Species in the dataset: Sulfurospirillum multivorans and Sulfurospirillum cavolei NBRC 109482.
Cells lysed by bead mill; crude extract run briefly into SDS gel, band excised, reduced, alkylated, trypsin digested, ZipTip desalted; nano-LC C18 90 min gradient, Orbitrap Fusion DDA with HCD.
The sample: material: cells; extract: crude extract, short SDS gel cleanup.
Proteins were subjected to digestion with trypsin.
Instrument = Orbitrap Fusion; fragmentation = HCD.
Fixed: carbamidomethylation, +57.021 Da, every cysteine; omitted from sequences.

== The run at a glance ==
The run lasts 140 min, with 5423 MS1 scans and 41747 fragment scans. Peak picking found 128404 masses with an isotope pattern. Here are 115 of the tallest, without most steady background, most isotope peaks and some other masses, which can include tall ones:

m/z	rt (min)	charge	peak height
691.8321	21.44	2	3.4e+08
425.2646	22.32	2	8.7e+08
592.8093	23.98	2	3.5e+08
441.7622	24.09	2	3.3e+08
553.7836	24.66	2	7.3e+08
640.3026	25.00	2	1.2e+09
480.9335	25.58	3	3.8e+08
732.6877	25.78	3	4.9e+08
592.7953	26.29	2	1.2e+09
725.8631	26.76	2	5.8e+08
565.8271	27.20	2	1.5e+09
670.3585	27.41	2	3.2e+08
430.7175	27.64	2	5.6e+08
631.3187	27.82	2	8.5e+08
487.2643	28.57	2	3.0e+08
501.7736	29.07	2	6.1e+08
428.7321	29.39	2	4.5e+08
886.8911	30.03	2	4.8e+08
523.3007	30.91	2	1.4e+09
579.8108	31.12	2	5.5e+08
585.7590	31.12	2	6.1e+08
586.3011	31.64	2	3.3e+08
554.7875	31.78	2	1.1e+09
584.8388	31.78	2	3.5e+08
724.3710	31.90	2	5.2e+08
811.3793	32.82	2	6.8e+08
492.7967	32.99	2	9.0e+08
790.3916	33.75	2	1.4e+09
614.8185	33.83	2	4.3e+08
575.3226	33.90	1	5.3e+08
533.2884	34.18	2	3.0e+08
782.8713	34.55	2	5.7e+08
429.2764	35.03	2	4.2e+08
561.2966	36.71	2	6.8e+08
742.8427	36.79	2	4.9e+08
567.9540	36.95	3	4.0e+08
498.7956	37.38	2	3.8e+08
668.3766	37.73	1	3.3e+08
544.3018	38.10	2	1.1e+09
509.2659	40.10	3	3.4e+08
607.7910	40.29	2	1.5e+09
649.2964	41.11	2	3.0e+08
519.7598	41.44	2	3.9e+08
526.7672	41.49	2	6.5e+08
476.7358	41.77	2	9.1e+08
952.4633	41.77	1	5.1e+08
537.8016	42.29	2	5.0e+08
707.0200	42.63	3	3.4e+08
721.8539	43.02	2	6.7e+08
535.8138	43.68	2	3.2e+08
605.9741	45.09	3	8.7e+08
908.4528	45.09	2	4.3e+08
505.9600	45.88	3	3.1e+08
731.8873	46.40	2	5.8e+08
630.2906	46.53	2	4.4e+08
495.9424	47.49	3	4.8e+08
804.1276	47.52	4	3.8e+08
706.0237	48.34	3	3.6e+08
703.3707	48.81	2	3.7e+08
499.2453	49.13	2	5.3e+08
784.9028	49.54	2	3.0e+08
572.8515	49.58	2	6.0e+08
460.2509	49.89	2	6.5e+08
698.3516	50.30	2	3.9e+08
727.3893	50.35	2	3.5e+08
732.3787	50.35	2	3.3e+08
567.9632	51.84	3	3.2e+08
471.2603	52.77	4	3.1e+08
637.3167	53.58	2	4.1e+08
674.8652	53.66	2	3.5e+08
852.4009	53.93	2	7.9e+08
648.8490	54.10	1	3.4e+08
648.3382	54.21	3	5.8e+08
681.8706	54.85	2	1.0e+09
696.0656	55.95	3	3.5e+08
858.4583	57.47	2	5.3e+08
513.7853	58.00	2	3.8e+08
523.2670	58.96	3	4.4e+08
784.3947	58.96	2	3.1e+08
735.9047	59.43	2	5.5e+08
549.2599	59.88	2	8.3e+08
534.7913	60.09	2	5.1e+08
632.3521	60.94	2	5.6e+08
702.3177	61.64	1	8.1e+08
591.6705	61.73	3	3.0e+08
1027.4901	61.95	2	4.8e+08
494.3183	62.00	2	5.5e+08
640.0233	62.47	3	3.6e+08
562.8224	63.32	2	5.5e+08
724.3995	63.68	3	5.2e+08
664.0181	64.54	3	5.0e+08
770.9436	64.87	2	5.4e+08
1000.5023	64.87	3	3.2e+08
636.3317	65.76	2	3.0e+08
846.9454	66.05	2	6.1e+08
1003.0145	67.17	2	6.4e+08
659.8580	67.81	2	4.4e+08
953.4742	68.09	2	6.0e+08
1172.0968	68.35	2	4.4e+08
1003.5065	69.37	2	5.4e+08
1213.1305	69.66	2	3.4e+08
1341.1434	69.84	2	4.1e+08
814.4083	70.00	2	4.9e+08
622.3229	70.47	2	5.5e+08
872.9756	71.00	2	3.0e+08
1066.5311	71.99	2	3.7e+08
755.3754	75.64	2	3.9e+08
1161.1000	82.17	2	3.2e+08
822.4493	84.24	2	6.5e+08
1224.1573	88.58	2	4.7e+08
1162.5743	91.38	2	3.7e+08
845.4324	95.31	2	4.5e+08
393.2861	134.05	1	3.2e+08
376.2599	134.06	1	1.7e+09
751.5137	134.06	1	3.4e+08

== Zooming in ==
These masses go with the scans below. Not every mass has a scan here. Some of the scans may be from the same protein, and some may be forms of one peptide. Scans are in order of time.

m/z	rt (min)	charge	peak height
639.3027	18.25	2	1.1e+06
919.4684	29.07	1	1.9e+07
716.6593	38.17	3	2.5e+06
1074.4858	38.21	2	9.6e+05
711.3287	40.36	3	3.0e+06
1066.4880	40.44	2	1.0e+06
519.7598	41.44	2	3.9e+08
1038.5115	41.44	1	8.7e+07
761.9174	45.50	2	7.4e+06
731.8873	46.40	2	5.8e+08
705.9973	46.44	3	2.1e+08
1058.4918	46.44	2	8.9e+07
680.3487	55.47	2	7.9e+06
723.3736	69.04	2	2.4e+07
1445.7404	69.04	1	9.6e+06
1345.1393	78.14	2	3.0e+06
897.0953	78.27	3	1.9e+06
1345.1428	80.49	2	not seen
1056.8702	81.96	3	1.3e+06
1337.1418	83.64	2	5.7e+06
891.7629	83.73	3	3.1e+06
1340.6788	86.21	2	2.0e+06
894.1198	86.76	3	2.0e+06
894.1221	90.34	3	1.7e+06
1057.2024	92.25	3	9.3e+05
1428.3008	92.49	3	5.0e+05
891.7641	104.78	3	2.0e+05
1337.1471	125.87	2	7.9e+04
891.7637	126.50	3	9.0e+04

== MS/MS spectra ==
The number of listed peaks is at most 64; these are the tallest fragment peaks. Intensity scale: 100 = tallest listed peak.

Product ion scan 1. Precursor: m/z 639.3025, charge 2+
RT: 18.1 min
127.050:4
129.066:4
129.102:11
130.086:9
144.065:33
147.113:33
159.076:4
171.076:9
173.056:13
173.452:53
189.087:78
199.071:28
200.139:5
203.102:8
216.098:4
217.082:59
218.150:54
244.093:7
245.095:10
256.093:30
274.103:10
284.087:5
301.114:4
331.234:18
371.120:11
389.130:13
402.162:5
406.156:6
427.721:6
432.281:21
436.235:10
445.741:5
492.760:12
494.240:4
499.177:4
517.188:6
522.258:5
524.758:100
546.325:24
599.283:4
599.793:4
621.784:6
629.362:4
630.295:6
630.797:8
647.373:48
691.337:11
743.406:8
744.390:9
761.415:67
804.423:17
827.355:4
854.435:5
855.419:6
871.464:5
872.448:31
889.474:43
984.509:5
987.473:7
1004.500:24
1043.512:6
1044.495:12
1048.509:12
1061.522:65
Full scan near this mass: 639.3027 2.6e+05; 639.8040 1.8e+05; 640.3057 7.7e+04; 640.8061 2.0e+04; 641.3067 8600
First choice: DTGDQNTNTLAK
Certainty: confident
From: Outer membrane porin (SMUL_0926, A0AA86AMI0)
Peak assignments: 189.087: a2 | 761.415: y7 | 1061.522: y10 | 217.082: b2 | 218.150: y2 | 647.373: y6 | 889.474: y8 | 147.113: y1 | 872.448: y8-NH3 | 256.093: b3-H2O | 199.071: b2-H2O | 546.325: y5 | 1004.500: y9 | 432.281: y4 | 331.234: y3 | 173.056: GD internal | 389.130: b4 | 1044.495: y10-NH3 | 129.102: y1-H2O | 371.120: b4-H2O | 436.235: y8-H2O²⁺ | 274.103: b3 | 130.086: y1-NH3 | 744.390: y7-NH3 | 743.406: y7-H2O | 630.797: precursor-H2O²⁺ 13C | 244.093: DQ internal | 987.473: y9-NH3 | 517.188: b5 | 630.295: precursor-H2O²⁺ | 1043.512: y10-H2O | 200.139: y2-H2O | 522.258: y10-H2O²⁺ | 402.162: TGDQ internal | 871.464: y8-H2O | 216.098: NT internal | 499.177: b5-H2O | 494.240: y9-NH3²⁺ | 629.362: y6-H2O | 301.114: GDQ internal | 159.076: TG internal

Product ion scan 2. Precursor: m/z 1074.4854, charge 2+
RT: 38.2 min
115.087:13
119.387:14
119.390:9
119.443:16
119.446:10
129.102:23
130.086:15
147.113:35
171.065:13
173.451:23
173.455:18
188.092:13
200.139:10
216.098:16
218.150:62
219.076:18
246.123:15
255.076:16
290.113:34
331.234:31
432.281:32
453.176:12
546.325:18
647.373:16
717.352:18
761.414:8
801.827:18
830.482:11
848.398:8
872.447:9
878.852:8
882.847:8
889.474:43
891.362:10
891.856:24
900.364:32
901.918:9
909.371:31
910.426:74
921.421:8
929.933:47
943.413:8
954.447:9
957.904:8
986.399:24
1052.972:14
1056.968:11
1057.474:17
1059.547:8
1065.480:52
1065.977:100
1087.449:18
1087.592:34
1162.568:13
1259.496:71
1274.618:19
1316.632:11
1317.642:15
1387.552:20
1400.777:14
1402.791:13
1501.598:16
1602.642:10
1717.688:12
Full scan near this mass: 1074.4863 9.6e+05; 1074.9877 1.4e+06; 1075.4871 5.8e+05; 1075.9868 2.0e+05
Compared with scan 1, this peptide measures about 870.37 Da heavier. Shared peaks include scan 1's y1, y2, y3, y4, y5, y6, y7 and y8. Shifted by that mass: scan 1's b2 to 1087.449 (b8 here), b4 to 1259.496 (b10 here), b5 to 1387.552 (b11 here).
First choice: AW[Dioxidation]YFDRDTGDQNTNTLAK
Certainty: fairly confident
From: Outer membrane porin (SMUL_0926, A0AA86AMI0)
Peak assignments: 1065.977: precursor-NH3²⁺ | 1259.496: b10 | 218.150: y2 | 1065.480: precursor-H2O²⁺ | 929.933: y16²⁺ | 889.474: y8 | 147.113: y1 | 290.113: b2 | 432.281: y4 | 900.364: b15-H2O²⁺ | 909.371: b15²⁺ | 331.234: y3 | 986.399: b7 | 129.102: y1-H2O | 1387.552: b11 | 546.325: y5 | 717.352: y13²⁺ | 801.827: b13²⁺ | 1087.449: b8 | 1501.598: b12 | 647.373: y6 | 216.098: NT internal | 130.086: y1-NH3 | 1162.568: y11 | 453.176: b3 | 1602.642: b13 | 200.139: y2-H2O | 872.447: y8-NH3 | 761.414: y7 | 921.421: y16-NH3²⁺ | 848.398: y15²⁺

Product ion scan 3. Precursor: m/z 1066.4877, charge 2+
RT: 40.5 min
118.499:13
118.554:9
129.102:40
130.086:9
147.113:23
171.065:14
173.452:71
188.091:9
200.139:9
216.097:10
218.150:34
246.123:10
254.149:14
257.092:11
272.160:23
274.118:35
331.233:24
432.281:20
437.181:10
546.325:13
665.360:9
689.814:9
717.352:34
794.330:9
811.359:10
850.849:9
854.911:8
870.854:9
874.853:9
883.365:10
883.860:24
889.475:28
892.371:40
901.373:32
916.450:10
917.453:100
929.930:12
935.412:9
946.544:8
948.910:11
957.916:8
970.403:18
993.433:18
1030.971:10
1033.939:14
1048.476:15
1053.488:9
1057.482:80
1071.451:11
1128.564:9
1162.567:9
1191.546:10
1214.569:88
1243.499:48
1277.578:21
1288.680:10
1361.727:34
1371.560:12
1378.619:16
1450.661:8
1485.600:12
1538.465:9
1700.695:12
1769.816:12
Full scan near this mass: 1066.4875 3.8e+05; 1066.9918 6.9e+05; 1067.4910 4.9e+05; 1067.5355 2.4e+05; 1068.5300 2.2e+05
Relative to scan 2, this peptide measures about 16.00 Da lighter. Recurring here: scan 2's y2, y3, y4, y5, y8, y11, y13²⁺ and y16²⁺. Moved by the same mass: scan 2's b2 to 274.118, b3 to 437.181, b7 to 970.403, b8 to 1071.451, b10 to 1243.499.
First choice: AW[Oxidation]YFDRDTGDQNTNTLAK
Certainty: fairly confident
From: Outer membrane porin (SMUL_0926, A0AA86AMI0)
Peak assignments: 1057.482: precursor-H2O²⁺ | 1243.499: b10 | 129.102: y1-H2O | 892.371: b15-H2O²⁺ | 274.118: b2 | 218.150: y2 | 717.352: y13²⁺ | 901.373: b15²⁺ | 889.475: y8 | 331.233: y3 | 147.113: y1 | 432.281: y4 | 970.403: b7 | 993.433: b17²⁺ | 546.325: y5 | 1485.600: b12 | 929.930: y16²⁺ | 1371.560: b11 | 1700.695: b14 | 948.910: b16-H2O²⁺ | 1071.451: b8 | 216.097: NT internal | 437.181: b3 | 1030.971: y17²⁺ | 246.123: a2 | 1162.567: y11 | 200.139: y2-H2O | 850.849: b14²⁺ | 130.086: y1-NH3 | 957.916: b16²⁺

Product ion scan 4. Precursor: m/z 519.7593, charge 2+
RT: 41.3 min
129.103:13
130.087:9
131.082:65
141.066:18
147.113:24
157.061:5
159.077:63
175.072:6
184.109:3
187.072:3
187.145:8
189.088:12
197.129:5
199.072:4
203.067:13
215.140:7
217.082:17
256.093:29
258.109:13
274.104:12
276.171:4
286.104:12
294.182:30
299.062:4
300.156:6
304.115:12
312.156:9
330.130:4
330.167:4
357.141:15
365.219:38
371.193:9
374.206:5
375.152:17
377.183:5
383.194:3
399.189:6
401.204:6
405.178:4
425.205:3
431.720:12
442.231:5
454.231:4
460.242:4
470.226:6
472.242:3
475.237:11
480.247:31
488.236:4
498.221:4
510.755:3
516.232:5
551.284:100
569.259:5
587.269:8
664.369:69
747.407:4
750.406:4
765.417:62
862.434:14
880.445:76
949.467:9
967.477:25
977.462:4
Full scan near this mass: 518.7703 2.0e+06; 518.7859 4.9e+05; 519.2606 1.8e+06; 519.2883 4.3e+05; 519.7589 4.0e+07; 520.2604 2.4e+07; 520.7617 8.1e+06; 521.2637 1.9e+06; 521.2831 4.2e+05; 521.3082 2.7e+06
First choice: ASDTLADAFK
Certainty: confident
From: Outer membrane porin (SMUL_0926, A0AA86AMI0)
Peak assignments: 551.284: y5 | 880.445: y8 | 664.369: y6 | 131.082: a2 | 159.077: b2 | 765.417: y7 | 365.219: y3 | 480.247: y4 | 294.182: y2 | 256.093: b3-H2O | 967.477: y9 | 147.113: y1 | 141.066: b2-H2O | 217.082: DT internal | 375.152: b4 | 357.141: b4-H2O | 862.434: y8-H2O | 258.109: ADA internal | 129.103: y1-H2O | 203.067: SD internal | 304.115: SDT internal | 431.720: y8-H2O²⁺ | 286.104: SDT-H2O internal | 274.104: b3 | 189.088: DT-CO internal | 475.237: y9-H2O²⁺ | 371.193: LADA internal | 130.087: y1-NH3 | 949.467: y9-H2O | 312.156: DTL-H2O internal | 187.145: TL-CO internal | 215.140: TL internal | 470.226: b5-H2O | 175.072: SD-CO internal | 401.204: DTLA internal | 300.156: LAD internal | 374.206: y7-H2O²⁺ | 197.129: TL-H2O internal | 460.242: a5 | 199.072: DT-H2O internal | 330.167: DTL internal | 405.178: ADAF internal | 276.171: y2-H2O | 488.236: b5 | 747.407: y7-H2O | 187.072: AD internal | 510.755: precursor-H2O²⁺

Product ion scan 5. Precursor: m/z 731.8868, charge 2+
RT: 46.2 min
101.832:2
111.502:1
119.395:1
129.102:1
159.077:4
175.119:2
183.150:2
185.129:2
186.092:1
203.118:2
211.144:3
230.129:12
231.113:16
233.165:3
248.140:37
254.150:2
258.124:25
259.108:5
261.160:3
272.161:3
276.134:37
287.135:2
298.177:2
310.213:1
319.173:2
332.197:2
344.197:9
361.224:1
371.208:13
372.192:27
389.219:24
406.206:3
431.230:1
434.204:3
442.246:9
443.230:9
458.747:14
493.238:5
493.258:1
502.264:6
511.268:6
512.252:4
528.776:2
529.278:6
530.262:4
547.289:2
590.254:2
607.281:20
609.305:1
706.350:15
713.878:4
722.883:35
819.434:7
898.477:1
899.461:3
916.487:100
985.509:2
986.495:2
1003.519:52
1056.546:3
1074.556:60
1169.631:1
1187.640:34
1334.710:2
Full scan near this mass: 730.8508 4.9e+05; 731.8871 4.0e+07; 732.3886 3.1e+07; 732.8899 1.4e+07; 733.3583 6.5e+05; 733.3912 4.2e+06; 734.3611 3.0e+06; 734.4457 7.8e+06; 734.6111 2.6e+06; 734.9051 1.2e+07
First choice: QFIASPLVNSSGSR
Certainty: confident
From: Outer membrane porin (SMUL_0926, A0AA86AMI0)
Peak assignments: 916.487: y9 | 1074.556: y11 | 1003.519: y10 | 276.134: b2 | 248.140: a2 | 722.883: precursor-H2O²⁺ | 1187.640: y12 | 372.192: b3-NH3 | 258.124: b2-H2O | 389.219: b3 | 607.281: y6 | 706.350: y7 | 458.747: y9²⁺ | 371.208: b3-H2O | 442.246: b4-H2O | 443.230: b4-NH3 | 819.434: y8 | 502.264: y10²⁺ | 529.278: b5-H2O | 493.238: y5 | 259.108: b2-NH3 | 530.262: b5-NH3 | 159.077: AS internal | 406.206: y4 | 211.144: PL internal | 1056.546: y11-H2O | 899.461: y9-NH3 | 233.165: FI-CO internal | 261.160: FI internal | 272.161: IAS internal | 183.150: PL-CO internal | 175.119: y1 | 547.289: b5 | 590.254: y6-NH3 | 319.173: y3 | 985.509: y10-H2O | 298.177: SPL internal | 528.776: y11-H2O²⁺ | 332.197: FIA internal | 185.129: IA internal | 1334.710: y13 | 986.495: y10-NH3 | 254.150: IAS-H2O internal | 493.258: y10-H2O²⁺ | 898.477: y9-H2O | 310.213: PLV internal | 361.224: a3 | 1169.631: y12-H2O

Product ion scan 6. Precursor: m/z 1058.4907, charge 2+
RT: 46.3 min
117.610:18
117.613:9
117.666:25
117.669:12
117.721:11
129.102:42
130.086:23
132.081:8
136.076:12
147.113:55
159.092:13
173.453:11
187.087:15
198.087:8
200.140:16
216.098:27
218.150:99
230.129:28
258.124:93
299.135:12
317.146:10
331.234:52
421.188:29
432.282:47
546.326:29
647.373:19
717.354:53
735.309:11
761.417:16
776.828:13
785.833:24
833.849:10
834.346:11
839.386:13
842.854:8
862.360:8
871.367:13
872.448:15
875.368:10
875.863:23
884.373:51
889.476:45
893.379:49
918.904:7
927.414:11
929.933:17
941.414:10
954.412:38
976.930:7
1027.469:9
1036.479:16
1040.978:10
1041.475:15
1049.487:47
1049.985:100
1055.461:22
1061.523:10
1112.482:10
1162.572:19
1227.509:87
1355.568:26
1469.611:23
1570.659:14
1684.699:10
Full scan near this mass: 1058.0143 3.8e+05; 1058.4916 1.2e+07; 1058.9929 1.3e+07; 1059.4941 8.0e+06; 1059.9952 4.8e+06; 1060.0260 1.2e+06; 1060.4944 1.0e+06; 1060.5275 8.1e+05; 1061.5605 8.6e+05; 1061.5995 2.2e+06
Compared with scan 3, this peptide measures about 15.99 Da lighter. Shared peaks include that scan's y2, y3, y4, y5, y8, y11, y13²⁺ and y16²⁺. Moved by the same mass: scan 3's b2 to 258.124, b3 to 421.188, b7 to 954.412, b8 to 1055.461, b10 to 1227.509.
First choice: AWYFDRDTGDQNTNTLAK
Certainty: confident
From: Outer membrane porin (SMUL_0926, A0AA86AMI0)
Peak assignments: 1049.985: precursor-NH3²⁺ | 218.150: y2 | 258.124: b2 | 1227.509: b10 | 147.113: y1 | 717.354: y13²⁺ | 331.234: y3 | 884.373: b15-H2O²⁺ | 893.379: b15²⁺ | 432.282: y4 | 1049.487: precursor-H2O²⁺ | 889.476: y8 | 129.102: y1-H2O | 954.412: b7 | 421.188: b3 | 546.326: y5 | 230.129: a2 | 216.098: NT internal | 1355.568: b11 | 785.833: b13²⁺ | 130.086: y1-NH3 | 1469.611: b12 | 1055.461: b8 | 1162.572: y11 | 647.373: y6 | 929.933: y16²⁺ | 761.417: y7 | 200.140: y2-H2O | 872.448: y8-NH3 | 1570.659: b13 | 839.386: b6 | 159.092: imm W | 776.828: b13-H2O²⁺ | 299.135: TNT-H2O internal | 136.076: imm Y | 834.346: b14-NH3²⁺ | 735.309: b12²⁺ | 1112.482: b9 | 1061.523: y10 | 317.146: TNT internal | 1684.699: b14 | 941.414: b16-NH3²⁺ | 833.849: b14-H2O²⁺ | 1027.469: a8 | 198.087: NT-H2O internal | 842.854: b14²⁺ | 976.930: b17-NH3²⁺

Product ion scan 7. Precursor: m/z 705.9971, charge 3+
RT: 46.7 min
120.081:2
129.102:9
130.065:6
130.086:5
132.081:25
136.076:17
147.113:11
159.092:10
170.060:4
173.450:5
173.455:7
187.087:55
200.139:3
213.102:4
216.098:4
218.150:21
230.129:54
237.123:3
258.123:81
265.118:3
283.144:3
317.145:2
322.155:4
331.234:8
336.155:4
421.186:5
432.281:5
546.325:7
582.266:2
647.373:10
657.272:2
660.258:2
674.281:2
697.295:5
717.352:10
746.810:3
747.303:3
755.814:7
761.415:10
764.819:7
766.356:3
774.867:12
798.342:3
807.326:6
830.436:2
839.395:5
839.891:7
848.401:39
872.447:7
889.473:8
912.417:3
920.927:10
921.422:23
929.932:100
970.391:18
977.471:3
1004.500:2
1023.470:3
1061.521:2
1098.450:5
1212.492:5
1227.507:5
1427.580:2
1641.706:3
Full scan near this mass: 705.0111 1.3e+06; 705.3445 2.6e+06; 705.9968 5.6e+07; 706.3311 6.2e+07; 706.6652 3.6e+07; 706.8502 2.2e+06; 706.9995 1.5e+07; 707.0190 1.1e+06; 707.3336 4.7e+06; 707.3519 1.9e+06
Same neutral mass as scan 6, at another charge and at about the same time. Recurring here: scan 6's y4, y5, y6, y7, y8, y10, y13²⁺ and y16²⁺.
First choice: AWYFDRDTGDQNTNTLAK
Certainty: confident
From: Outer membrane porin (SMUL_0926, A0AA86AMI0)
Peak assignments: 929.932: y16²⁺ | 258.123: b2 | 230.129: a2 | 848.401: y15²⁺ | 921.422: y16-NH3²⁺ | 218.150: y2 | 136.076: imm Y | 774.867: y14²⁺ | 147.113: y1 | 159.092: imm W | 717.352: y13²⁺ | 761.415: y7 | 920.927: y16-H2O²⁺ | 647.373: y6 | 129.102: y1-H2O | 889.473: y8 | 331.234: y3 | 546.325: y5 | 839.891: y15-NH3²⁺ | 872.447: y8-NH3 | 432.281: y4 | 1227.507: b10 | 130.086: y1-NH3 | 421.186: b3 | 216.098: NT internal | 200.139: y2-H2O | 766.356: y14-NH3²⁺ | 1004.500: y9 | 120.081: imm F | 1061.521: y10 | 582.266: YFDR internal | 317.145: TNT internal

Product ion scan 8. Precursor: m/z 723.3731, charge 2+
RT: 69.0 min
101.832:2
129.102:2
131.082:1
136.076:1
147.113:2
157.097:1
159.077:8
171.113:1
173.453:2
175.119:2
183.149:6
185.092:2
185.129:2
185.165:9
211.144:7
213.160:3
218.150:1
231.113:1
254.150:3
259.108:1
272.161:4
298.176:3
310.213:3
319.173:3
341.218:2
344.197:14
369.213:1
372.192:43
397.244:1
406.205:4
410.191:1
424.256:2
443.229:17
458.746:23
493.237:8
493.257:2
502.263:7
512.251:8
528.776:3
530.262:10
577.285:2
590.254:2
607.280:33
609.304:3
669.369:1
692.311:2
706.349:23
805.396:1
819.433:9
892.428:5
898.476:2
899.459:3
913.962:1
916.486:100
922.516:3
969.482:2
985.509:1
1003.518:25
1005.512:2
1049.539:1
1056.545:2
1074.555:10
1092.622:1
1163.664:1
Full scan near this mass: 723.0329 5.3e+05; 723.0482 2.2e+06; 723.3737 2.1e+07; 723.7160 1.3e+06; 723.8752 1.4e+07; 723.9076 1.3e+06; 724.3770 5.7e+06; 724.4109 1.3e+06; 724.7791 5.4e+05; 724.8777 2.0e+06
Compared with scan 5, the neutral mass is about 17.03 Da lighter. The peaks in common include that scan's y6, y7, y8, y9, y9²⁺, y10, y10²⁺ and y11. Moved by the same mass: that scan's b2 to 259.108, b3 to 372.192, b5 to 530.262.
First choice: [Gln->pyro-Glu]-QFIASPLVNSSGSR
Certainty: confident
From: Outer membrane porin (SMUL_0926, A0AA86AMI0)
Peak assignments: 916.486: y9 | 372.192: b3 | 607.280: y6 | 1003.518: y10 | 706.349: y7 | 458.746: y9²⁺ | 443.229: b4 | 344.197: a3 | 1074.555: y11 | 530.262: b5 | 819.433: y8 | 512.251: b5-H2O | 493.237: y5 | 159.077: AS internal | 211.144: PL internal | 502.263: y10²⁺ | 183.149: PL-CO internal | 272.161: IAS internal | 406.205: y4 | 298.176: SPL internal | 254.150: IAS-H2O internal | 899.459: y9-NH3 | 528.776: y11-H2O²⁺ | 310.213: PLV internal | 609.304: b6-H2O | 319.173: y3 | 590.254: y6-NH3 | 185.092: SP internal | 175.119: y1 | 898.476: y9-H2O | 1056.545: y11-H2O | 493.257: y10-H2O²⁺ | 185.129: IA internal | 424.256: PLVN internal | 397.244: SPLV internal | 259.108: b2 | 231.113: a2 | 131.082: AS-CO internal | 157.097: SP-CO internal | 369.213: IASP internal | 985.509: y10-H2O
Looks chimeric with: LVQAEVSHANILSIDTEEAK/3 at m/z 723.05, with 147.113: y1 | 213.160: b2 | 218.150: y2 | 341.218: b3 | 577.285: y5 | 692.311: y6 | 805.396: y7 | 892.428: y8 | 1005.512: y9 | 1049.539: b10

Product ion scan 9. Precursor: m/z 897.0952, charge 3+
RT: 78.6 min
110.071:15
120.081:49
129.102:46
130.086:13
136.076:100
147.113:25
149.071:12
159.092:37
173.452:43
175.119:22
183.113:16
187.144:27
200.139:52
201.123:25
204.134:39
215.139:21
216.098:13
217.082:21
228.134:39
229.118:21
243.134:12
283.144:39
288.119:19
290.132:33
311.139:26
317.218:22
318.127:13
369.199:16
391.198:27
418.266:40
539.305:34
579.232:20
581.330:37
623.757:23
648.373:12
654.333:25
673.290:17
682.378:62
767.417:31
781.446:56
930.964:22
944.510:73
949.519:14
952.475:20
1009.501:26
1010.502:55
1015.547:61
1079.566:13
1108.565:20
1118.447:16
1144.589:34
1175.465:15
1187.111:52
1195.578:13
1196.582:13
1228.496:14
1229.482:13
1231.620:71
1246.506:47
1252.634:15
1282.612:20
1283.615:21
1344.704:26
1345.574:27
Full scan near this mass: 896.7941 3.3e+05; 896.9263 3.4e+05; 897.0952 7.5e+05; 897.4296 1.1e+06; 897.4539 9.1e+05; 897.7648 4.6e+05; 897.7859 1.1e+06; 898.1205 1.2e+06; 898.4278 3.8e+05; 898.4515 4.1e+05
First choice: NLYGTDM[Oxidation]YGSGAVLSEAYVTYTLGK
Certainty: confident
From: Outer membrane porin (SMUL_0926, A0AA86AMI0)
Peak assignments: 136.076: imm Y | 944.510: y8 | 1231.620: y11 | 682.378: y6 | 1015.547: y9 | 781.446: y7 | 200.139: a2 | 1246.506: b12 | 129.102: y1-H2O | 418.266: y4 | 228.134: b2 | 204.134: y2 | 581.330: y5 | 1144.589: y10 | 187.144: TL-CO internal | 391.198: b3 | 1345.574: b13 | 1344.704: y12 | 201.123: y4-NH3²⁺ | 147.113: y1 | 317.218: y3 | 215.139: TL internal | 217.082: TD internal | 288.119: SEA internal | 1118.447: b10 | 1175.465: b11 | 1228.496: b12-H2O | 1229.482: b12-NH3 | 216.098: SGA internal | 130.086: y1-NH3

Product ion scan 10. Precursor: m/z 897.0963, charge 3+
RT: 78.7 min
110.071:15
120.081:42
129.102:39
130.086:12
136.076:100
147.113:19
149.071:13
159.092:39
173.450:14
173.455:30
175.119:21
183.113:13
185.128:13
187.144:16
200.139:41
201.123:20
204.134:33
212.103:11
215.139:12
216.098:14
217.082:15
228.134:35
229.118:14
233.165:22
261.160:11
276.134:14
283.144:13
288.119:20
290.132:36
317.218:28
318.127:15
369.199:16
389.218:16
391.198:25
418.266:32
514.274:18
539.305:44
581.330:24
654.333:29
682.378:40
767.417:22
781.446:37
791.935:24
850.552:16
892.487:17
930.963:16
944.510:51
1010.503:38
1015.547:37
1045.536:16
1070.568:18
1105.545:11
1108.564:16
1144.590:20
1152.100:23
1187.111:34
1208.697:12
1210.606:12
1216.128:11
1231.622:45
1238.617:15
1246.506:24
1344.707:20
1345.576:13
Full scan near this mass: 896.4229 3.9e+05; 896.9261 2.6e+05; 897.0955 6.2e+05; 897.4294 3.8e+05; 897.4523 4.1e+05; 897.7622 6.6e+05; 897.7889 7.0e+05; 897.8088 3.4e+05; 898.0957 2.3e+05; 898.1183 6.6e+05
The same precursor as scan 9 and at about the same time. The peaks in common include scan 9's y5, y6, y7, y8, y9, y10, y11 and y12.
First choice: NLYGTDM[Oxidation]YGSGAVLSEAYVTYTLGK
Certainty: confident
From: Outer membrane porin (SMUL_0926, A0AA86AMI0)
Peak assignments: 136.076: imm Y | 944.510: y8 | 1231.622: y11 | 200.139: a2 | 682.378: y6 | 129.102: y1-H2O | 781.446: y7 | 1015.547: y9 | 228.134: b2 | 204.134: y2 | 418.266: y4 | 317.218: y3 | 391.198: b3 | 581.330: y5 | 1246.506: b12 | 1144.590: y10 | 288.119: SEA internal | 201.123: y4-NH3²⁺ | 1344.707: y12 | 147.113: y1 | 187.144: TL-CO internal | 217.082: TD internal | 216.098: SGA internal | 1345.576: b13 | 130.086: y1-NH3 | 215.139: TL internal

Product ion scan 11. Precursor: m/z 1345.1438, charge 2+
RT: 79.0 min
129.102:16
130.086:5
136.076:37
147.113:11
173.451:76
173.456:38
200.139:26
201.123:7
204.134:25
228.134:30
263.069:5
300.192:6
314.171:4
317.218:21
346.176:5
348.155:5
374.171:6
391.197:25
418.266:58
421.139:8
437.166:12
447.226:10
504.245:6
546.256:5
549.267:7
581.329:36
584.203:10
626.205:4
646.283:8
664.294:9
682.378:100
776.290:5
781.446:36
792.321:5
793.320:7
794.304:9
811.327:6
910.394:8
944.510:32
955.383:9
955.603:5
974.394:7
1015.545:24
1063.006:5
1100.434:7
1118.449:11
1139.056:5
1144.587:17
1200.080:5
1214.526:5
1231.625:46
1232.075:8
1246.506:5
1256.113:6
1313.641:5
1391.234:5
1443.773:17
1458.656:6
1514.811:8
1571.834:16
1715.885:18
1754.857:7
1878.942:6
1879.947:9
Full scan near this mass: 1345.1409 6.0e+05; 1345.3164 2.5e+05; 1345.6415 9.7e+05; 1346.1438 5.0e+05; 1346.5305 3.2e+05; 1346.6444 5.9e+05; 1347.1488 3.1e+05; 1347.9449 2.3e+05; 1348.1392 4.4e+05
The same neutral mass as scan 10, in a different charge state and at about the same time. Shared peaks include that scan's y4, y5, y6, y7, y8, y9, y10 and y11.
First choice: NLYGTDM[Oxidation]YGSGAVLSEAYVTYTLGK
Certainty: confident
From: Outer membrane porin (SMUL_0926, A0AA86AMI0)
Peak assignments: 682.378: y6 | 418.266: y4 | 1231.625: y11 | 136.076: imm Y | 581.329: y5 | 781.446: y7 | 944.510: y8 | 228.134: b2 | 200.139: a2 | 391.197: b3 | 204.134: y2 | 1015.545: y9 | 317.218: y3 | 1715.885: y17 | 1443.773: y13 | 1144.587: y10 | 129.102: y1-H2O | 1571.834: y15 | 437.166: YGTD internal | 147.113: y1 | 1118.449: b10 | 794.304: b7-NH3 | 664.294: b6 | 1879.947: y18 13C | 421.139: GTDM[Oxidation] internal | 646.283: b6-H2O | 1514.811: y14 | 910.394: b8-CH4SO | 1100.434: b10-H2O | 793.320: b7-H2O | 549.267: b5 | 201.123: LS internal | 974.394: b8 | 1878.942: y18 | 811.327: b7 | 300.192: y3-NH3 | 374.171: b3-NH3 | 1458.656: b14 | 263.069: DM[Oxidation] internal | 1246.506: b12 | 130.086: y1-NH3

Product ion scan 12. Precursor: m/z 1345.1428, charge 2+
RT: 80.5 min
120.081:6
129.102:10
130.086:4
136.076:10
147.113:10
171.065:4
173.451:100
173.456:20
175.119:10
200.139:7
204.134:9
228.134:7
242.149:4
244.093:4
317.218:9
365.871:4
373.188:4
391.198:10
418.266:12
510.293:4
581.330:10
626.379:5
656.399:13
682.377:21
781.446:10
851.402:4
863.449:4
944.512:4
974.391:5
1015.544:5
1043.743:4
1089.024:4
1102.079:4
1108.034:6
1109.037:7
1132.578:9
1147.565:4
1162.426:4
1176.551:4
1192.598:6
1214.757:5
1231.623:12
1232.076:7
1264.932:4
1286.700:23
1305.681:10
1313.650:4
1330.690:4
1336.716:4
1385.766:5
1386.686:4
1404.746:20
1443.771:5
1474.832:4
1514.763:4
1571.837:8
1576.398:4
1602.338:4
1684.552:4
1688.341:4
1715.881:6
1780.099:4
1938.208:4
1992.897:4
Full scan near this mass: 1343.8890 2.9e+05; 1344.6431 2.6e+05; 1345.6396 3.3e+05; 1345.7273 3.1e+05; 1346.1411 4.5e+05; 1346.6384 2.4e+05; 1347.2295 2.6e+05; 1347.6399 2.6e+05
Same precursor as scan 11, but 2 min later. Shared peaks include scan 11's y6, y7, y8, y9, y11, y13, y15 and y17.
First choice: NLYGTDM[Oxidation]YGSGAVLSEAYVTYTLGK
Certainty: confident
From: Outer membrane porin (SMUL_0926, A0AA86AMI0)
Peak assignments: 682.377: y6 | 418.266: y4 | 1231.623: y11 | 129.102: y1-H2O | 136.076: imm Y | 581.330: y5 | 781.446: y7 | 147.113: y1 | 391.198: b3 | 317.218: y3 | 204.134: y2 | 1571.837: y15 | 228.134: b2 | 200.139: a2 | 1715.881: y17 | 1015.544: y9 | 974.391: b8 | 1443.771: y13 | 944.512: y8 | 373.188: b3-H2O | 130.086: y1-NH3

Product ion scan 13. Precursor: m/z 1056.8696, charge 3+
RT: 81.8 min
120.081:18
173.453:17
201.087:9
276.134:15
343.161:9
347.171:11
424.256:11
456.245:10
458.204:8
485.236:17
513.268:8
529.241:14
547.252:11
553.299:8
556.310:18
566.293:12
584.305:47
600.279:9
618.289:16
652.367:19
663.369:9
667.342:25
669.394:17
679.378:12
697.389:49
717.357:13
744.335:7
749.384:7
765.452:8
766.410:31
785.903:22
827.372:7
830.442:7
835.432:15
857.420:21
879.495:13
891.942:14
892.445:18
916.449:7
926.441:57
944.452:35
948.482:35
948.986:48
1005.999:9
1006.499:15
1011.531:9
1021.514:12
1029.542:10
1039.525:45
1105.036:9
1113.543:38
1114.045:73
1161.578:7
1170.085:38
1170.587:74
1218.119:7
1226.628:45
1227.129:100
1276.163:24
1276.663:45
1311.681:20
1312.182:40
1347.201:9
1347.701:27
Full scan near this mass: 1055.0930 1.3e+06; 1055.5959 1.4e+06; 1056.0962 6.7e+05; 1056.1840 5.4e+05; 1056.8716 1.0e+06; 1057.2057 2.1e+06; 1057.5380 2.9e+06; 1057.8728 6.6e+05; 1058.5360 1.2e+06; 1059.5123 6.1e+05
First choice: EAFQAAVLINTDLPDTTLVAGYSDRFQGR
Certainty: fairly confident
From: Outer membrane porin (SMUL_0926, A0AA86AMI0)
Peak assignments: 1227.129: y22²⁺ 13C | 1170.587: y21²⁺ 13C | 1114.045: y20²⁺ 13C | 948.986: y17²⁺ 13C | 1276.663: y23²⁺ 13C | 1226.628: y22²⁺ | 1312.182: y24²⁺ 13C | 1113.543: y20²⁺ | 1170.085: y21²⁺ | 948.482: y17²⁺ | 1347.701: y25²⁺ 13C | 1276.163: y23²⁺ | 785.903: y14²⁺ | 1311.681: y24²⁺ | 892.445: y16²⁺ 13C | 120.081: imm F | 618.289: b6 | 1006.499: y18²⁺ 13C | 529.241: b5-H2O | 891.942: y16²⁺ | 717.357: b7 | 547.252: b5 | 347.171: AFQ internal | 1005.999: y18²⁺ | 600.279: b6-H2O | 1105.036: y20-NH3²⁺ | 1347.201: y25²⁺ | 201.087: b2 | 663.369: y5 | 458.204: b4-H2O | 1218.119: y22-NH3²⁺ | 830.442: b8 | 1161.578: y21-NH3²⁺

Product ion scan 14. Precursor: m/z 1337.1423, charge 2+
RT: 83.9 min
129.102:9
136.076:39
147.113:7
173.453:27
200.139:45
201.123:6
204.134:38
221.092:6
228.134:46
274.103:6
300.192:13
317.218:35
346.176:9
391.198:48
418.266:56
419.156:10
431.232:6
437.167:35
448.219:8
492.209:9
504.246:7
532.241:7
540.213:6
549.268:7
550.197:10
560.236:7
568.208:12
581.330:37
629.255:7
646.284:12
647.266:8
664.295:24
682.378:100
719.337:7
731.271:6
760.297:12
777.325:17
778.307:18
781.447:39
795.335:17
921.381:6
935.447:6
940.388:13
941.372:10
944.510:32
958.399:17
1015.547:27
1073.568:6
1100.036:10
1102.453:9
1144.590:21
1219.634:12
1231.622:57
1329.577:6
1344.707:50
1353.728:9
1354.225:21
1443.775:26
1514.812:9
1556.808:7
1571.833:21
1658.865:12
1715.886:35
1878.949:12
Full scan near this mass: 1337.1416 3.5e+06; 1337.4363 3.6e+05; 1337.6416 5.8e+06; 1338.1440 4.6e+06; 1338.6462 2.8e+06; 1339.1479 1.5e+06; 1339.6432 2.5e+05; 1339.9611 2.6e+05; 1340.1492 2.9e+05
Compared with scan 9, the neutral mass is about 15.99 Da lighter. The peaks in common include scan 9's y5, y6, y7, y8, y9, y10, y11 and y12. Moved by the same mass: scan 9's b10 to 1102.453, b13 to 1329.577.
First choice: NLYGTDMYGSGAVLSEAYVTYTLGK
Certainty: confident
From: Outer membrane porin (SMUL_0926, A0AA86AMI0)
Peak assignments: 682.378: y6 | 1231.622: y11 | 418.266: y4 | 1344.707: y12 | 391.198: b3 | 228.134: b2 | 200.139: a2 | 781.447: y7 | 136.076: imm Y | 204.134: y2 | 581.330: y5 | 1715.886: y17 | 437.167: YGTD internal | 317.218: y3 | 944.510: y8 | 1015.547: y9 | 1443.775: y13 | 664.295: b6 | 1144.590: y10 | 1571.833: y15 | 778.307: b7-NH3 | 795.335: b7 | 777.325: b7-H2O | 958.399: b8 | 940.388: b8-H2O | 300.192: y3-NH3 | 646.284: b6-H2O | 1878.949: y18 | 1658.865: y16 | 941.372: b8-NH3 | 129.102: y1-H2O | 1514.812: y14 | 1102.453: b10 | 448.219: b4 | 647.266: b6-NH3 | 147.113: y1 | 532.241: b5-NH3 | 549.268: b5 | 201.123: LS internal | 274.103: GTD internal | 221.092: YG internal | 1329.577: b13

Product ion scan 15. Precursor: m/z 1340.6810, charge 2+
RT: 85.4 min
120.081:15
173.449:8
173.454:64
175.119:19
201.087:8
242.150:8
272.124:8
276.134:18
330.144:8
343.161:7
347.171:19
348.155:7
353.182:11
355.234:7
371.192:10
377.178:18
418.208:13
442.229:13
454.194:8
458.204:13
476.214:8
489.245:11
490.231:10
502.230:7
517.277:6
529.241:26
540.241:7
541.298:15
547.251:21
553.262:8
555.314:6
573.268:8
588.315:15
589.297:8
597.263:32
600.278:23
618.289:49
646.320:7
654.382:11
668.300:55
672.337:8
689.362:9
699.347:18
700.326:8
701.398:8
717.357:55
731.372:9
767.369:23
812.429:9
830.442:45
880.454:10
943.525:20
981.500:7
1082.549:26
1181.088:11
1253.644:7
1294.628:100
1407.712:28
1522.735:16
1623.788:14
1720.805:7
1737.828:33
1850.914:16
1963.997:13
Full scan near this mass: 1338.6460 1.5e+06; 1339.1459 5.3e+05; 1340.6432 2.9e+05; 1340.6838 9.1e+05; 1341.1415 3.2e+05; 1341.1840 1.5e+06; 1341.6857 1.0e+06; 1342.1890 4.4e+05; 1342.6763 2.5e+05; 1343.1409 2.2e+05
Compared with scan 13, the neutral mass is about 488.24 Da lighter. The peaks in common include that scan's b2, b5, b6, b7 and b8.
First choice: EAFQAAVLINTDLPDTTLVAGYSDR
Certainty: confident
From: Outer membrane porin (SMUL_0926, A0AA86AMI0)
Peak assignments: 1294.628: y12 | 668.300: y6 | 717.357: b7 | 618.289: b6 | 830.442: b8 | 1737.828: y16 | 597.263: y5 | 1407.712: y13 | 1082.549: y10 | 529.241: b5-H2O | 600.278: b6-H2O | 767.369: y7 | 547.251: b5 | 943.525: b9 | 347.171: AFQ internal | 175.119: y1 | 377.178: y3 | 699.347: b7-H2O | 276.134: FQ internal | 1522.735: y14 | 1850.914: y17 | 120.081: imm F | 1623.788: y15 | 458.204: b4-H2O | 418.208: AFQA internal | 1963.997: y18 | 880.454: y8 | 689.362: a7 | 812.429: b8-H2O | 476.214: b4 | 700.326: b7-NH3 | 201.087: b2 | 242.150: AAV internal | 330.144: b3-H2O | 1720.805: y16-NH3 | 981.500: y9 | 355.234: AAVL internal | 348.155: b3 | 540.241: y4

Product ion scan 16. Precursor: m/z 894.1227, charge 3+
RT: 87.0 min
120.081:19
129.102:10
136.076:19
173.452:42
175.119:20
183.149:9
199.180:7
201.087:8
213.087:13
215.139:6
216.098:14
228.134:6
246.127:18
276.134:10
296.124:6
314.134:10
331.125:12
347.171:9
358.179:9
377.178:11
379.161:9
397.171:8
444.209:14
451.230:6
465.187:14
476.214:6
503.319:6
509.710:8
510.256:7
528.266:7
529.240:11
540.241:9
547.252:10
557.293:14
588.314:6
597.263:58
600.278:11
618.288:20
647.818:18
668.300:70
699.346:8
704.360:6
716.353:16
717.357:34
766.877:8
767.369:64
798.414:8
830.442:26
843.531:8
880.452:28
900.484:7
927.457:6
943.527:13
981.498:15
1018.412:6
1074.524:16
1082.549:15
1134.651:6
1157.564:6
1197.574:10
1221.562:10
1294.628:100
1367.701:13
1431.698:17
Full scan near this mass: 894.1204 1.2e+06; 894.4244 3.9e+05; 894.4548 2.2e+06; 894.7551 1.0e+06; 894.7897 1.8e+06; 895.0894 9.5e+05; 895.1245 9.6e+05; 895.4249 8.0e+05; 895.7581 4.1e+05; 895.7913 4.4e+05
The same neutral mass as scan 15, in a different charge state, but 2 min later. Shared peaks include that scan's y4, y5, y6, y7, y8, y9, y10 and y12.
First choice: EAFQAAVLINTDLPDTTLVAGYSDR
Certainty: confident
From: Outer membrane porin (SMUL_0926, A0AA86AMI0)
Peak assignments: 1294.628: y12 | 668.300: y6 | 767.369: y7 | 597.263: y5 | 717.357: b7 | 880.452: y8 | 830.442: b8 | 618.288: b6 | 175.119: y1 | 120.081: imm F | 136.076: imm Y | 647.818: y12²⁺ | 1082.549: y10 | 981.498: y9 | 216.098: NT internal | 444.209: INTD internal | 213.087: PD internal | 943.527: b9 | 331.125: NTD internal | 529.240: b5-H2O | 377.178: y3 | 600.278: b6-H2O | 314.134: PDT internal | 1197.574: y11 | 276.134: FQ internal | 547.252: b5 | 540.241: y4 | 347.171: AFQ internal | 379.161: AGYS internal | 699.346: b7-H2O | 201.087: b2 | 528.266: PDTTL internal | 296.124: PDT-H2O internal | 704.360: y13²⁺ | 228.134: IN internal | 476.214: b4 | 215.139: TL internal

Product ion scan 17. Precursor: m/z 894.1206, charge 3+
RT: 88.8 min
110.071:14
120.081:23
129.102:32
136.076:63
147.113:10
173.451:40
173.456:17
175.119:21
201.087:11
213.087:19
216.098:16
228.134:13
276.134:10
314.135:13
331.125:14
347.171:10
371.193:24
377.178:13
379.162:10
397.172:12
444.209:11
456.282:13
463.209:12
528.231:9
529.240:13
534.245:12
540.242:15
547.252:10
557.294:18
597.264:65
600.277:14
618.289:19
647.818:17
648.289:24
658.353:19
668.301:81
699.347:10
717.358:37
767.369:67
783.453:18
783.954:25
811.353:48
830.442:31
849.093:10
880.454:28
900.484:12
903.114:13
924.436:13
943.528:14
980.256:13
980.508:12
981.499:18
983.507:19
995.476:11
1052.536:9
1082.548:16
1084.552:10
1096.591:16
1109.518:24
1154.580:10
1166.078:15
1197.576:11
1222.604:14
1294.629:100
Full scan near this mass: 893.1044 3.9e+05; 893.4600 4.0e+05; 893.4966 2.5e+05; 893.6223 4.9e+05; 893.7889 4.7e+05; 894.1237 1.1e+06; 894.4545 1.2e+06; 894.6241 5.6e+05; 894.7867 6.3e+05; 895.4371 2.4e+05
The same precursor as scan 16, but 2 min later. Recurring here: scan 16's y6, y7, y8, y9, y10, y11, y12 and y12²⁺.
First choice: EAFQAAVLINTDLPDTTLVAGYSDR
Certainty: confident
From: Outer membrane porin (SMUL_0926, A0AA86AMI0)
Peak assignments: 1294.629: y12 | 668.301: y6 | 767.369: y7 | 597.264: y5 | 136.076: imm Y | 717.358: b7 | 830.442: b8 | 880.454: y8 | 120.081: imm F | 175.119: y1 | 213.087: PD internal | 618.289: b6 | 981.499: y9 | 647.818: y12²⁺ | 1082.548: y10 | 216.098: NT internal | 540.242: y4 | 943.528: b9 | 600.277: b6-H2O | 331.125: NTD internal | 228.134: IN internal | 377.178: y3 | 314.135: PDT internal | 529.240: b5-H2O | 444.209: INTD internal | 201.087: b2 | 1197.576: y11 | 379.162: AGYS internal | 276.134: FQ internal | 347.171: AFQ internal | 699.347: b7-H2O | 547.252: b5

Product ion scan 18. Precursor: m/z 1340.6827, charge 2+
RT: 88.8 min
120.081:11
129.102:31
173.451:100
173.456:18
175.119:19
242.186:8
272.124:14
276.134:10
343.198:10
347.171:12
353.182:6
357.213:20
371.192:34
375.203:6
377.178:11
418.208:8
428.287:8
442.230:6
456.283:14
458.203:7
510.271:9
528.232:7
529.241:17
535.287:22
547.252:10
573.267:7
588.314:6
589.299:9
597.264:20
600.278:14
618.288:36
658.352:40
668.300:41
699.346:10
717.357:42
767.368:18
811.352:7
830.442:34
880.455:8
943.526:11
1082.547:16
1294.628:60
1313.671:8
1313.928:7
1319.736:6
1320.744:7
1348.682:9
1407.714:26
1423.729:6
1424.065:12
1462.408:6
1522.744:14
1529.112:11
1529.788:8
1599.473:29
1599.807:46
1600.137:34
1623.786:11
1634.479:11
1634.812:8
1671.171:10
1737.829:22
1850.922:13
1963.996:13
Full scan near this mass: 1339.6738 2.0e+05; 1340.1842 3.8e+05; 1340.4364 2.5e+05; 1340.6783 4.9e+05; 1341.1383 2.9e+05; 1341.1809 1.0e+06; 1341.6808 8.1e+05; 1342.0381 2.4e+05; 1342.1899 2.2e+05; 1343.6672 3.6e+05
The same precursor as scan 15, but 3 min later. The peaks in common include scan 15's y10, y12, y13, y14, y15, y16, y17 and y18.
First choice: EAFQAAVLINTDLPDTTLVAGYSDR
Certainty: confident
From: Outer membrane porin (SMUL_0926, A0AA86AMI0)
Peak assignments: 1294.628: y12 | 717.357: b7 | 668.300: y6 | 618.288: b6 | 830.442: b8 | 1407.714: y13 | 1737.829: y16 | 597.264: y5 | 175.119: y1 | 767.368: y7 | 529.241: b5-H2O | 1082.547: y10 | 600.278: b6-H2O | 1522.744: y14 | 1963.996: y18 | 1850.922: y17 | 347.171: AFQ internal | 377.178: y3 | 1623.786: y15 | 943.526: b9 | 120.081: imm F | 547.252: b5 | 699.346: b7-H2O | 276.134: FQ internal | 418.208: AFQA internal | 880.455: y8 | 458.203: b4-H2O

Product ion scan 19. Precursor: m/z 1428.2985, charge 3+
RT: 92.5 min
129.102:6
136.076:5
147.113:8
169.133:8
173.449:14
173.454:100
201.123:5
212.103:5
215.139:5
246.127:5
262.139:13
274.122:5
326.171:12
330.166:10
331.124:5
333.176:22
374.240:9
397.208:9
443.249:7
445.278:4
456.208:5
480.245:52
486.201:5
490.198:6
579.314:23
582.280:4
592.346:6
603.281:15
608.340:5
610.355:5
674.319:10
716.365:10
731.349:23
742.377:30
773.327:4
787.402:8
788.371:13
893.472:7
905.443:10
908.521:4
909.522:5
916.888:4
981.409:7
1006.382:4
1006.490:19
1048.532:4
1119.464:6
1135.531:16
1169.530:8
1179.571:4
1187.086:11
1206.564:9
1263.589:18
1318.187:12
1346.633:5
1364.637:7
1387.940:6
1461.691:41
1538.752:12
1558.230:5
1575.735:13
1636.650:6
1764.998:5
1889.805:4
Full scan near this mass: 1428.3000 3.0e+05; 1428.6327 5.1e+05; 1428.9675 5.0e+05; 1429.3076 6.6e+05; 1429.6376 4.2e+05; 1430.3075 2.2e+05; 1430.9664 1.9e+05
First choice: not identified

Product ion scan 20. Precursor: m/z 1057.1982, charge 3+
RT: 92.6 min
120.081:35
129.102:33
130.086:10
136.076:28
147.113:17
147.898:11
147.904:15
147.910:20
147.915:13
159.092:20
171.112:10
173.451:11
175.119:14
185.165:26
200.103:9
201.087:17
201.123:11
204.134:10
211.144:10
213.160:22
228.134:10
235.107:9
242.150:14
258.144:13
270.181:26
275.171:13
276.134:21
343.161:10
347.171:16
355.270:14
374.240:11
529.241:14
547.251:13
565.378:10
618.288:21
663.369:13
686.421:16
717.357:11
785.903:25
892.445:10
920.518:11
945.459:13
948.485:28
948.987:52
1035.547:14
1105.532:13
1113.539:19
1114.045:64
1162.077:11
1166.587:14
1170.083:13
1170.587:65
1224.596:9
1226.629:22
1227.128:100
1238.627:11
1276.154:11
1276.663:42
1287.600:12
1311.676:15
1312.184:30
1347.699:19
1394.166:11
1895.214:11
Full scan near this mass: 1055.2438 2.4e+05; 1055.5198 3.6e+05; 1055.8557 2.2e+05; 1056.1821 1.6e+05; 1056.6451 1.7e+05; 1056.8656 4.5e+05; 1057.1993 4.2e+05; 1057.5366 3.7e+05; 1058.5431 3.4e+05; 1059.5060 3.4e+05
First choice: EAFQAAVLIN[Deamidated]TDLPDTTLVAGYSDRFQGR
Certainty: doubtful
Other candidates: EAFQAAVLINTDLPDTTLVAGYSDRFQ[Deamidated]GR [doubtful]
From: Outer membrane porin (SMUL_0926, A0AA86AMI0), if the peptide is right
Peak assignments for the leading candidate: 1227.128: y22²⁺ | 1170.587: y21²⁺ | 1114.045: y20²⁺ | 948.987: y17²⁺ 13C | 1276.663: y23²⁺ | 120.081: imm F | 1312.184: y24²⁺ | 136.076: imm Y | 948.485: y17²⁺ | 185.165: VL-CO internal | 785.903: y14²⁺ | 213.160: VL internal | 276.134: FQ internal | 618.288: b6 | 1347.699: y25²⁺ | 201.087: b2 | 347.171: AFQ internal | 529.241: b5-H2O | 175.119: y1 | 242.150: AAV internal | 663.369: y5 | 1105.532: y20-NH3²⁺ | 547.251: b5 | 1162.077: y21-NH3²⁺ | 717.357: b7 | 171.112: AV internal | 228.134: VAG internal | 211.144: LP internal | 200.103: QA internal

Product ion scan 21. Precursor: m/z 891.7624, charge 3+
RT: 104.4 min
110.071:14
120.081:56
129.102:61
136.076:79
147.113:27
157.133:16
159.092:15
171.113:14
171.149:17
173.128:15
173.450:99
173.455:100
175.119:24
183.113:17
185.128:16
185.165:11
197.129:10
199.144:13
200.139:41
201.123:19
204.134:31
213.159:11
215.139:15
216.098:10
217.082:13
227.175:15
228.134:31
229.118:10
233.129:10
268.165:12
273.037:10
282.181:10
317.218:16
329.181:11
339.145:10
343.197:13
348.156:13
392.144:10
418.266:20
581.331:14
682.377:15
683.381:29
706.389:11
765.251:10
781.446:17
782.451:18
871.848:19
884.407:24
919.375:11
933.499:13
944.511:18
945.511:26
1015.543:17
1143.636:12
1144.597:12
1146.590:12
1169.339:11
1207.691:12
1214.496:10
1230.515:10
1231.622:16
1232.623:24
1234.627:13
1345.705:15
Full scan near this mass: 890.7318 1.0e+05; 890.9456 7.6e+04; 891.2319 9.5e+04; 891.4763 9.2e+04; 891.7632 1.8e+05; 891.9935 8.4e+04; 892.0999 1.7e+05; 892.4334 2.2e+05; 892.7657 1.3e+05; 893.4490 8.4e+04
The same neutral mass as scan 14, at another charge, but 21 min later. The peaks in common include scan 14's y4, y5, y6, y7, y8, y9, y10 and y11.
First choice: NLYGTDMYGSGAVLSEAYVTYTLGK
Certainty: confident
From: Outer membrane porin (SMUL_0926, A0AA86AMI0)
Peak assignments: 136.076: imm Y | 129.102: y1-H2O | 200.139: a2 | 228.134: b2 | 204.134: y2 | 147.113: y1 | 1232.623: y11 13C | 418.266: y4 | 201.123: y4-NH3²⁺ | 944.511: y8 | 1015.543: y9 | 781.446: y7 | 1231.622: y11 | 317.218: y3 | 682.377: y6 | 581.331: y5 | 1144.597: y10 | 216.098: SGA internal | 1230.515: b12

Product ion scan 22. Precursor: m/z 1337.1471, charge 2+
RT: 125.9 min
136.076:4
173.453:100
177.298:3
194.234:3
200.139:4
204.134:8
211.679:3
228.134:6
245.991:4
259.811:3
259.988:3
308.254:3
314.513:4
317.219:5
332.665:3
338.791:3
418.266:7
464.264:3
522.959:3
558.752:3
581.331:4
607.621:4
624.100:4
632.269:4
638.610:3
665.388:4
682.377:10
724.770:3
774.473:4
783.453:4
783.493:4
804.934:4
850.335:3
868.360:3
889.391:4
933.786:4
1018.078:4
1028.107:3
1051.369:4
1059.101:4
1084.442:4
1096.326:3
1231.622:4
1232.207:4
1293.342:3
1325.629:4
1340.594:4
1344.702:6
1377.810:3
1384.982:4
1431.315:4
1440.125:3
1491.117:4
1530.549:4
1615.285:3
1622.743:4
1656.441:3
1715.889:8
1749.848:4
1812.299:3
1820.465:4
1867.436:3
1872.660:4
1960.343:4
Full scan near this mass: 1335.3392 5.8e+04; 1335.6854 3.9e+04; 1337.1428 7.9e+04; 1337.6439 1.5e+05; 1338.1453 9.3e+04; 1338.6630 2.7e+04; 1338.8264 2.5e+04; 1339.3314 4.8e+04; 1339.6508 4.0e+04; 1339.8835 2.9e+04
Same precursor as scan 14, but 42 min later. Recurring here: scan 14's y2, y3, y4, y5, y6, y11, y12 and y17.
First choice: NLYGTDMYGSGAVLSEAYVTYTLGK
Certainty: fairly confident
From: Outer membrane porin (SMUL_0926, A0AA86AMI0)
Peak assignments: 682.377: y6 | 204.134: y2 | 1715.889: y17 | 418.266: y4 | 228.134: b2 | 1344.702: y12 | 317.219: y3 | 1231.622: y11 | 581.331: y5 | 136.076: imm Y | 1084.442: b10-H2O | 200.139: a2

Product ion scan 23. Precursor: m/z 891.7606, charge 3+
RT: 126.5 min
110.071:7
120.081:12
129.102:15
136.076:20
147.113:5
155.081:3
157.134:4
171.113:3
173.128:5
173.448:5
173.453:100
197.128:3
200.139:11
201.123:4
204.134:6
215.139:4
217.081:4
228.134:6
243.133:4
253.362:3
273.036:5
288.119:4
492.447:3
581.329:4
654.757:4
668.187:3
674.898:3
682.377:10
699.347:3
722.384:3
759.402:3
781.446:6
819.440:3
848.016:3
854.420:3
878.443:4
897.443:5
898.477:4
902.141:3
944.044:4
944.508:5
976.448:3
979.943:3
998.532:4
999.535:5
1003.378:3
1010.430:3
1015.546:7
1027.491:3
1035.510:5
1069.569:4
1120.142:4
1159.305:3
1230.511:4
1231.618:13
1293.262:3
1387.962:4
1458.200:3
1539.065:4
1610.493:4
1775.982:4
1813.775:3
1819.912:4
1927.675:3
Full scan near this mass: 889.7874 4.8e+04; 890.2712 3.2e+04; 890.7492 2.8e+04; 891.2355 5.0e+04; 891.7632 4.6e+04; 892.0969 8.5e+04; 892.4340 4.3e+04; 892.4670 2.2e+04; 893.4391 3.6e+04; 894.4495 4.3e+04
Same precursor as scan 21, but 22 min later. The peaks in common include that scan's y1, y2, y5, y6, y7, y8, y9 and y11.
First choice: NLYGTDMYGSGAVLSEAYVTYTLGK
Certainty: fairly confident
From: Outer membrane porin (SMUL_0926, A0AA86AMI0)
Peak assignments: 136.076: imm Y | 129.102: y1-H2O | 1231.618: y11 | 200.139: a2 | 682.377: y6 | 1015.546: y9 | 228.134: b2 | 781.446: y7 | 204.134: y2 | 944.508: y8 | 147.113: y1 | 201.123: y4-NH3²⁺ | 1230.511: b12 | 581.329: y5 | 288.119: SEA internal | 722.384: y13²⁺

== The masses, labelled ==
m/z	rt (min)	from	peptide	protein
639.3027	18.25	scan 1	DTGDQNTNTLAK	Outer membrane porin (A0AA86AMI0)
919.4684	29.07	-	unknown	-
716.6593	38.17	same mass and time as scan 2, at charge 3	AW[Dioxidation]YFDRDTGDQNTNTLAK	Outer membrane porin (A0AA86AMI0)
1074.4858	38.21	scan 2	AW[Dioxidation]YFDRDTGDQNTNTLAK	Outer membrane porin (A0AA86AMI0)
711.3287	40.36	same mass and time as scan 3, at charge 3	AW[Oxidation]YFDRDTGDQNTNTLAK	Outer membrane porin (A0AA86AMI0)
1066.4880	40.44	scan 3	AW[Oxidation]YFDRDTGDQNTNTLAK	Outer membrane porin (A0AA86AMI0)
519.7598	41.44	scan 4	ASDTLADAFK	Outer membrane porin (A0AA86AMI0)
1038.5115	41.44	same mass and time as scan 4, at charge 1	ASDTLADAFK	Outer membrane porin (A0AA86AMI0)
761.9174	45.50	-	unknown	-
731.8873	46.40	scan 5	QFIASPLVNSSGSR	Outer membrane porin (A0AA86AMI0)
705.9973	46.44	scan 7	AWYFDRDTGDQNTNTLAK	Outer membrane porin (A0AA86AMI0)
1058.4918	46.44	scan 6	AWYFDRDTGDQNTNTLAK	Outer membrane porin (A0AA86AMI0)
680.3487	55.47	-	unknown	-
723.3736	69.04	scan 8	[Gln->pyro-Glu]-QFIASPLVNSSGSR	Outer membrane porin (A0AA86AMI0)
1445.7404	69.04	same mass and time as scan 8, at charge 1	[Gln->pyro-Glu]-QFIASPLVNSSGSR	Outer membrane porin (A0AA86AMI0)
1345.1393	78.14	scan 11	NLYGTDM[Oxidation]YGSGAVLSEAYVTYTLGK	Outer membrane porin (A0AA86AMI0)
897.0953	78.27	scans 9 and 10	NLYGTDM[Oxidation]YGSGAVLSEAYVTYTLGK	Outer membrane porin (A0AA86AMI0)
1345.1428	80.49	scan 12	NLYGTDM[Oxidation]YGSGAVLSEAYVTYTLGK	Outer membrane porin (A0AA86AMI0)
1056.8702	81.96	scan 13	EAFQAAVLINTDLPDTTLVAGYSDRFQGR	Outer membrane porin (A0AA86AMI0)
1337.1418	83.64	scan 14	NLYGTDMYGSGAVLSEAYVTYTLGK	Outer membrane porin (A0AA86AMI0)
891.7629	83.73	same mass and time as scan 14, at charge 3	NLYGTDMYGSGAVLSEAYVTYTLGK	Outer membrane porin (A0AA86AMI0)
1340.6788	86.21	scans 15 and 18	EAFQAAVLINTDLPDTTLVAGYSDR	Outer membrane porin (A0AA86AMI0)
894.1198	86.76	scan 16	EAFQAAVLINTDLPDTTLVAGYSDR	Outer membrane porin (A0AA86AMI0)
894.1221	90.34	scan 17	EAFQAAVLINTDLPDTTLVAGYSDR	Outer membrane porin (A0AA86AMI0)
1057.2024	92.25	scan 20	EAFQAAVLIN[Deamidated]TDLPDTTLVAGYSDRFQGR (only a guess)	Outer membrane porin (A0AA86AMI0), if the peptide is right
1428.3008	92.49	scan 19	unknown	-
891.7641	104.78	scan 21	NLYGTDMYGSGAVLSEAYVTYTLGK	Outer membrane porin (A0AA86AMI0)
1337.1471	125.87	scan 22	NLYGTDMYGSGAVLSEAYVTYTLGK	Outer membrane porin (A0AA86AMI0)
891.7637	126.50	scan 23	NLYGTDMYGSGAVLSEAYVTYTLGK	Outer membrane porin (A0AA86AMI0)

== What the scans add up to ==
- Scans 1, 2, 3, 4, 5, 6, 7, 8, 9, 10, 11, 12, 13, 14, 15, 16, 17, 18, 21, 22 and 23: 7 peptides of Outer membrane porin (SMUL_0926, A0AA86AMI0). These scans cover residues 23-32, 42-59, 101-125, 133-146 and 150-178 of its 448 residues. Scan 20 may belong here too.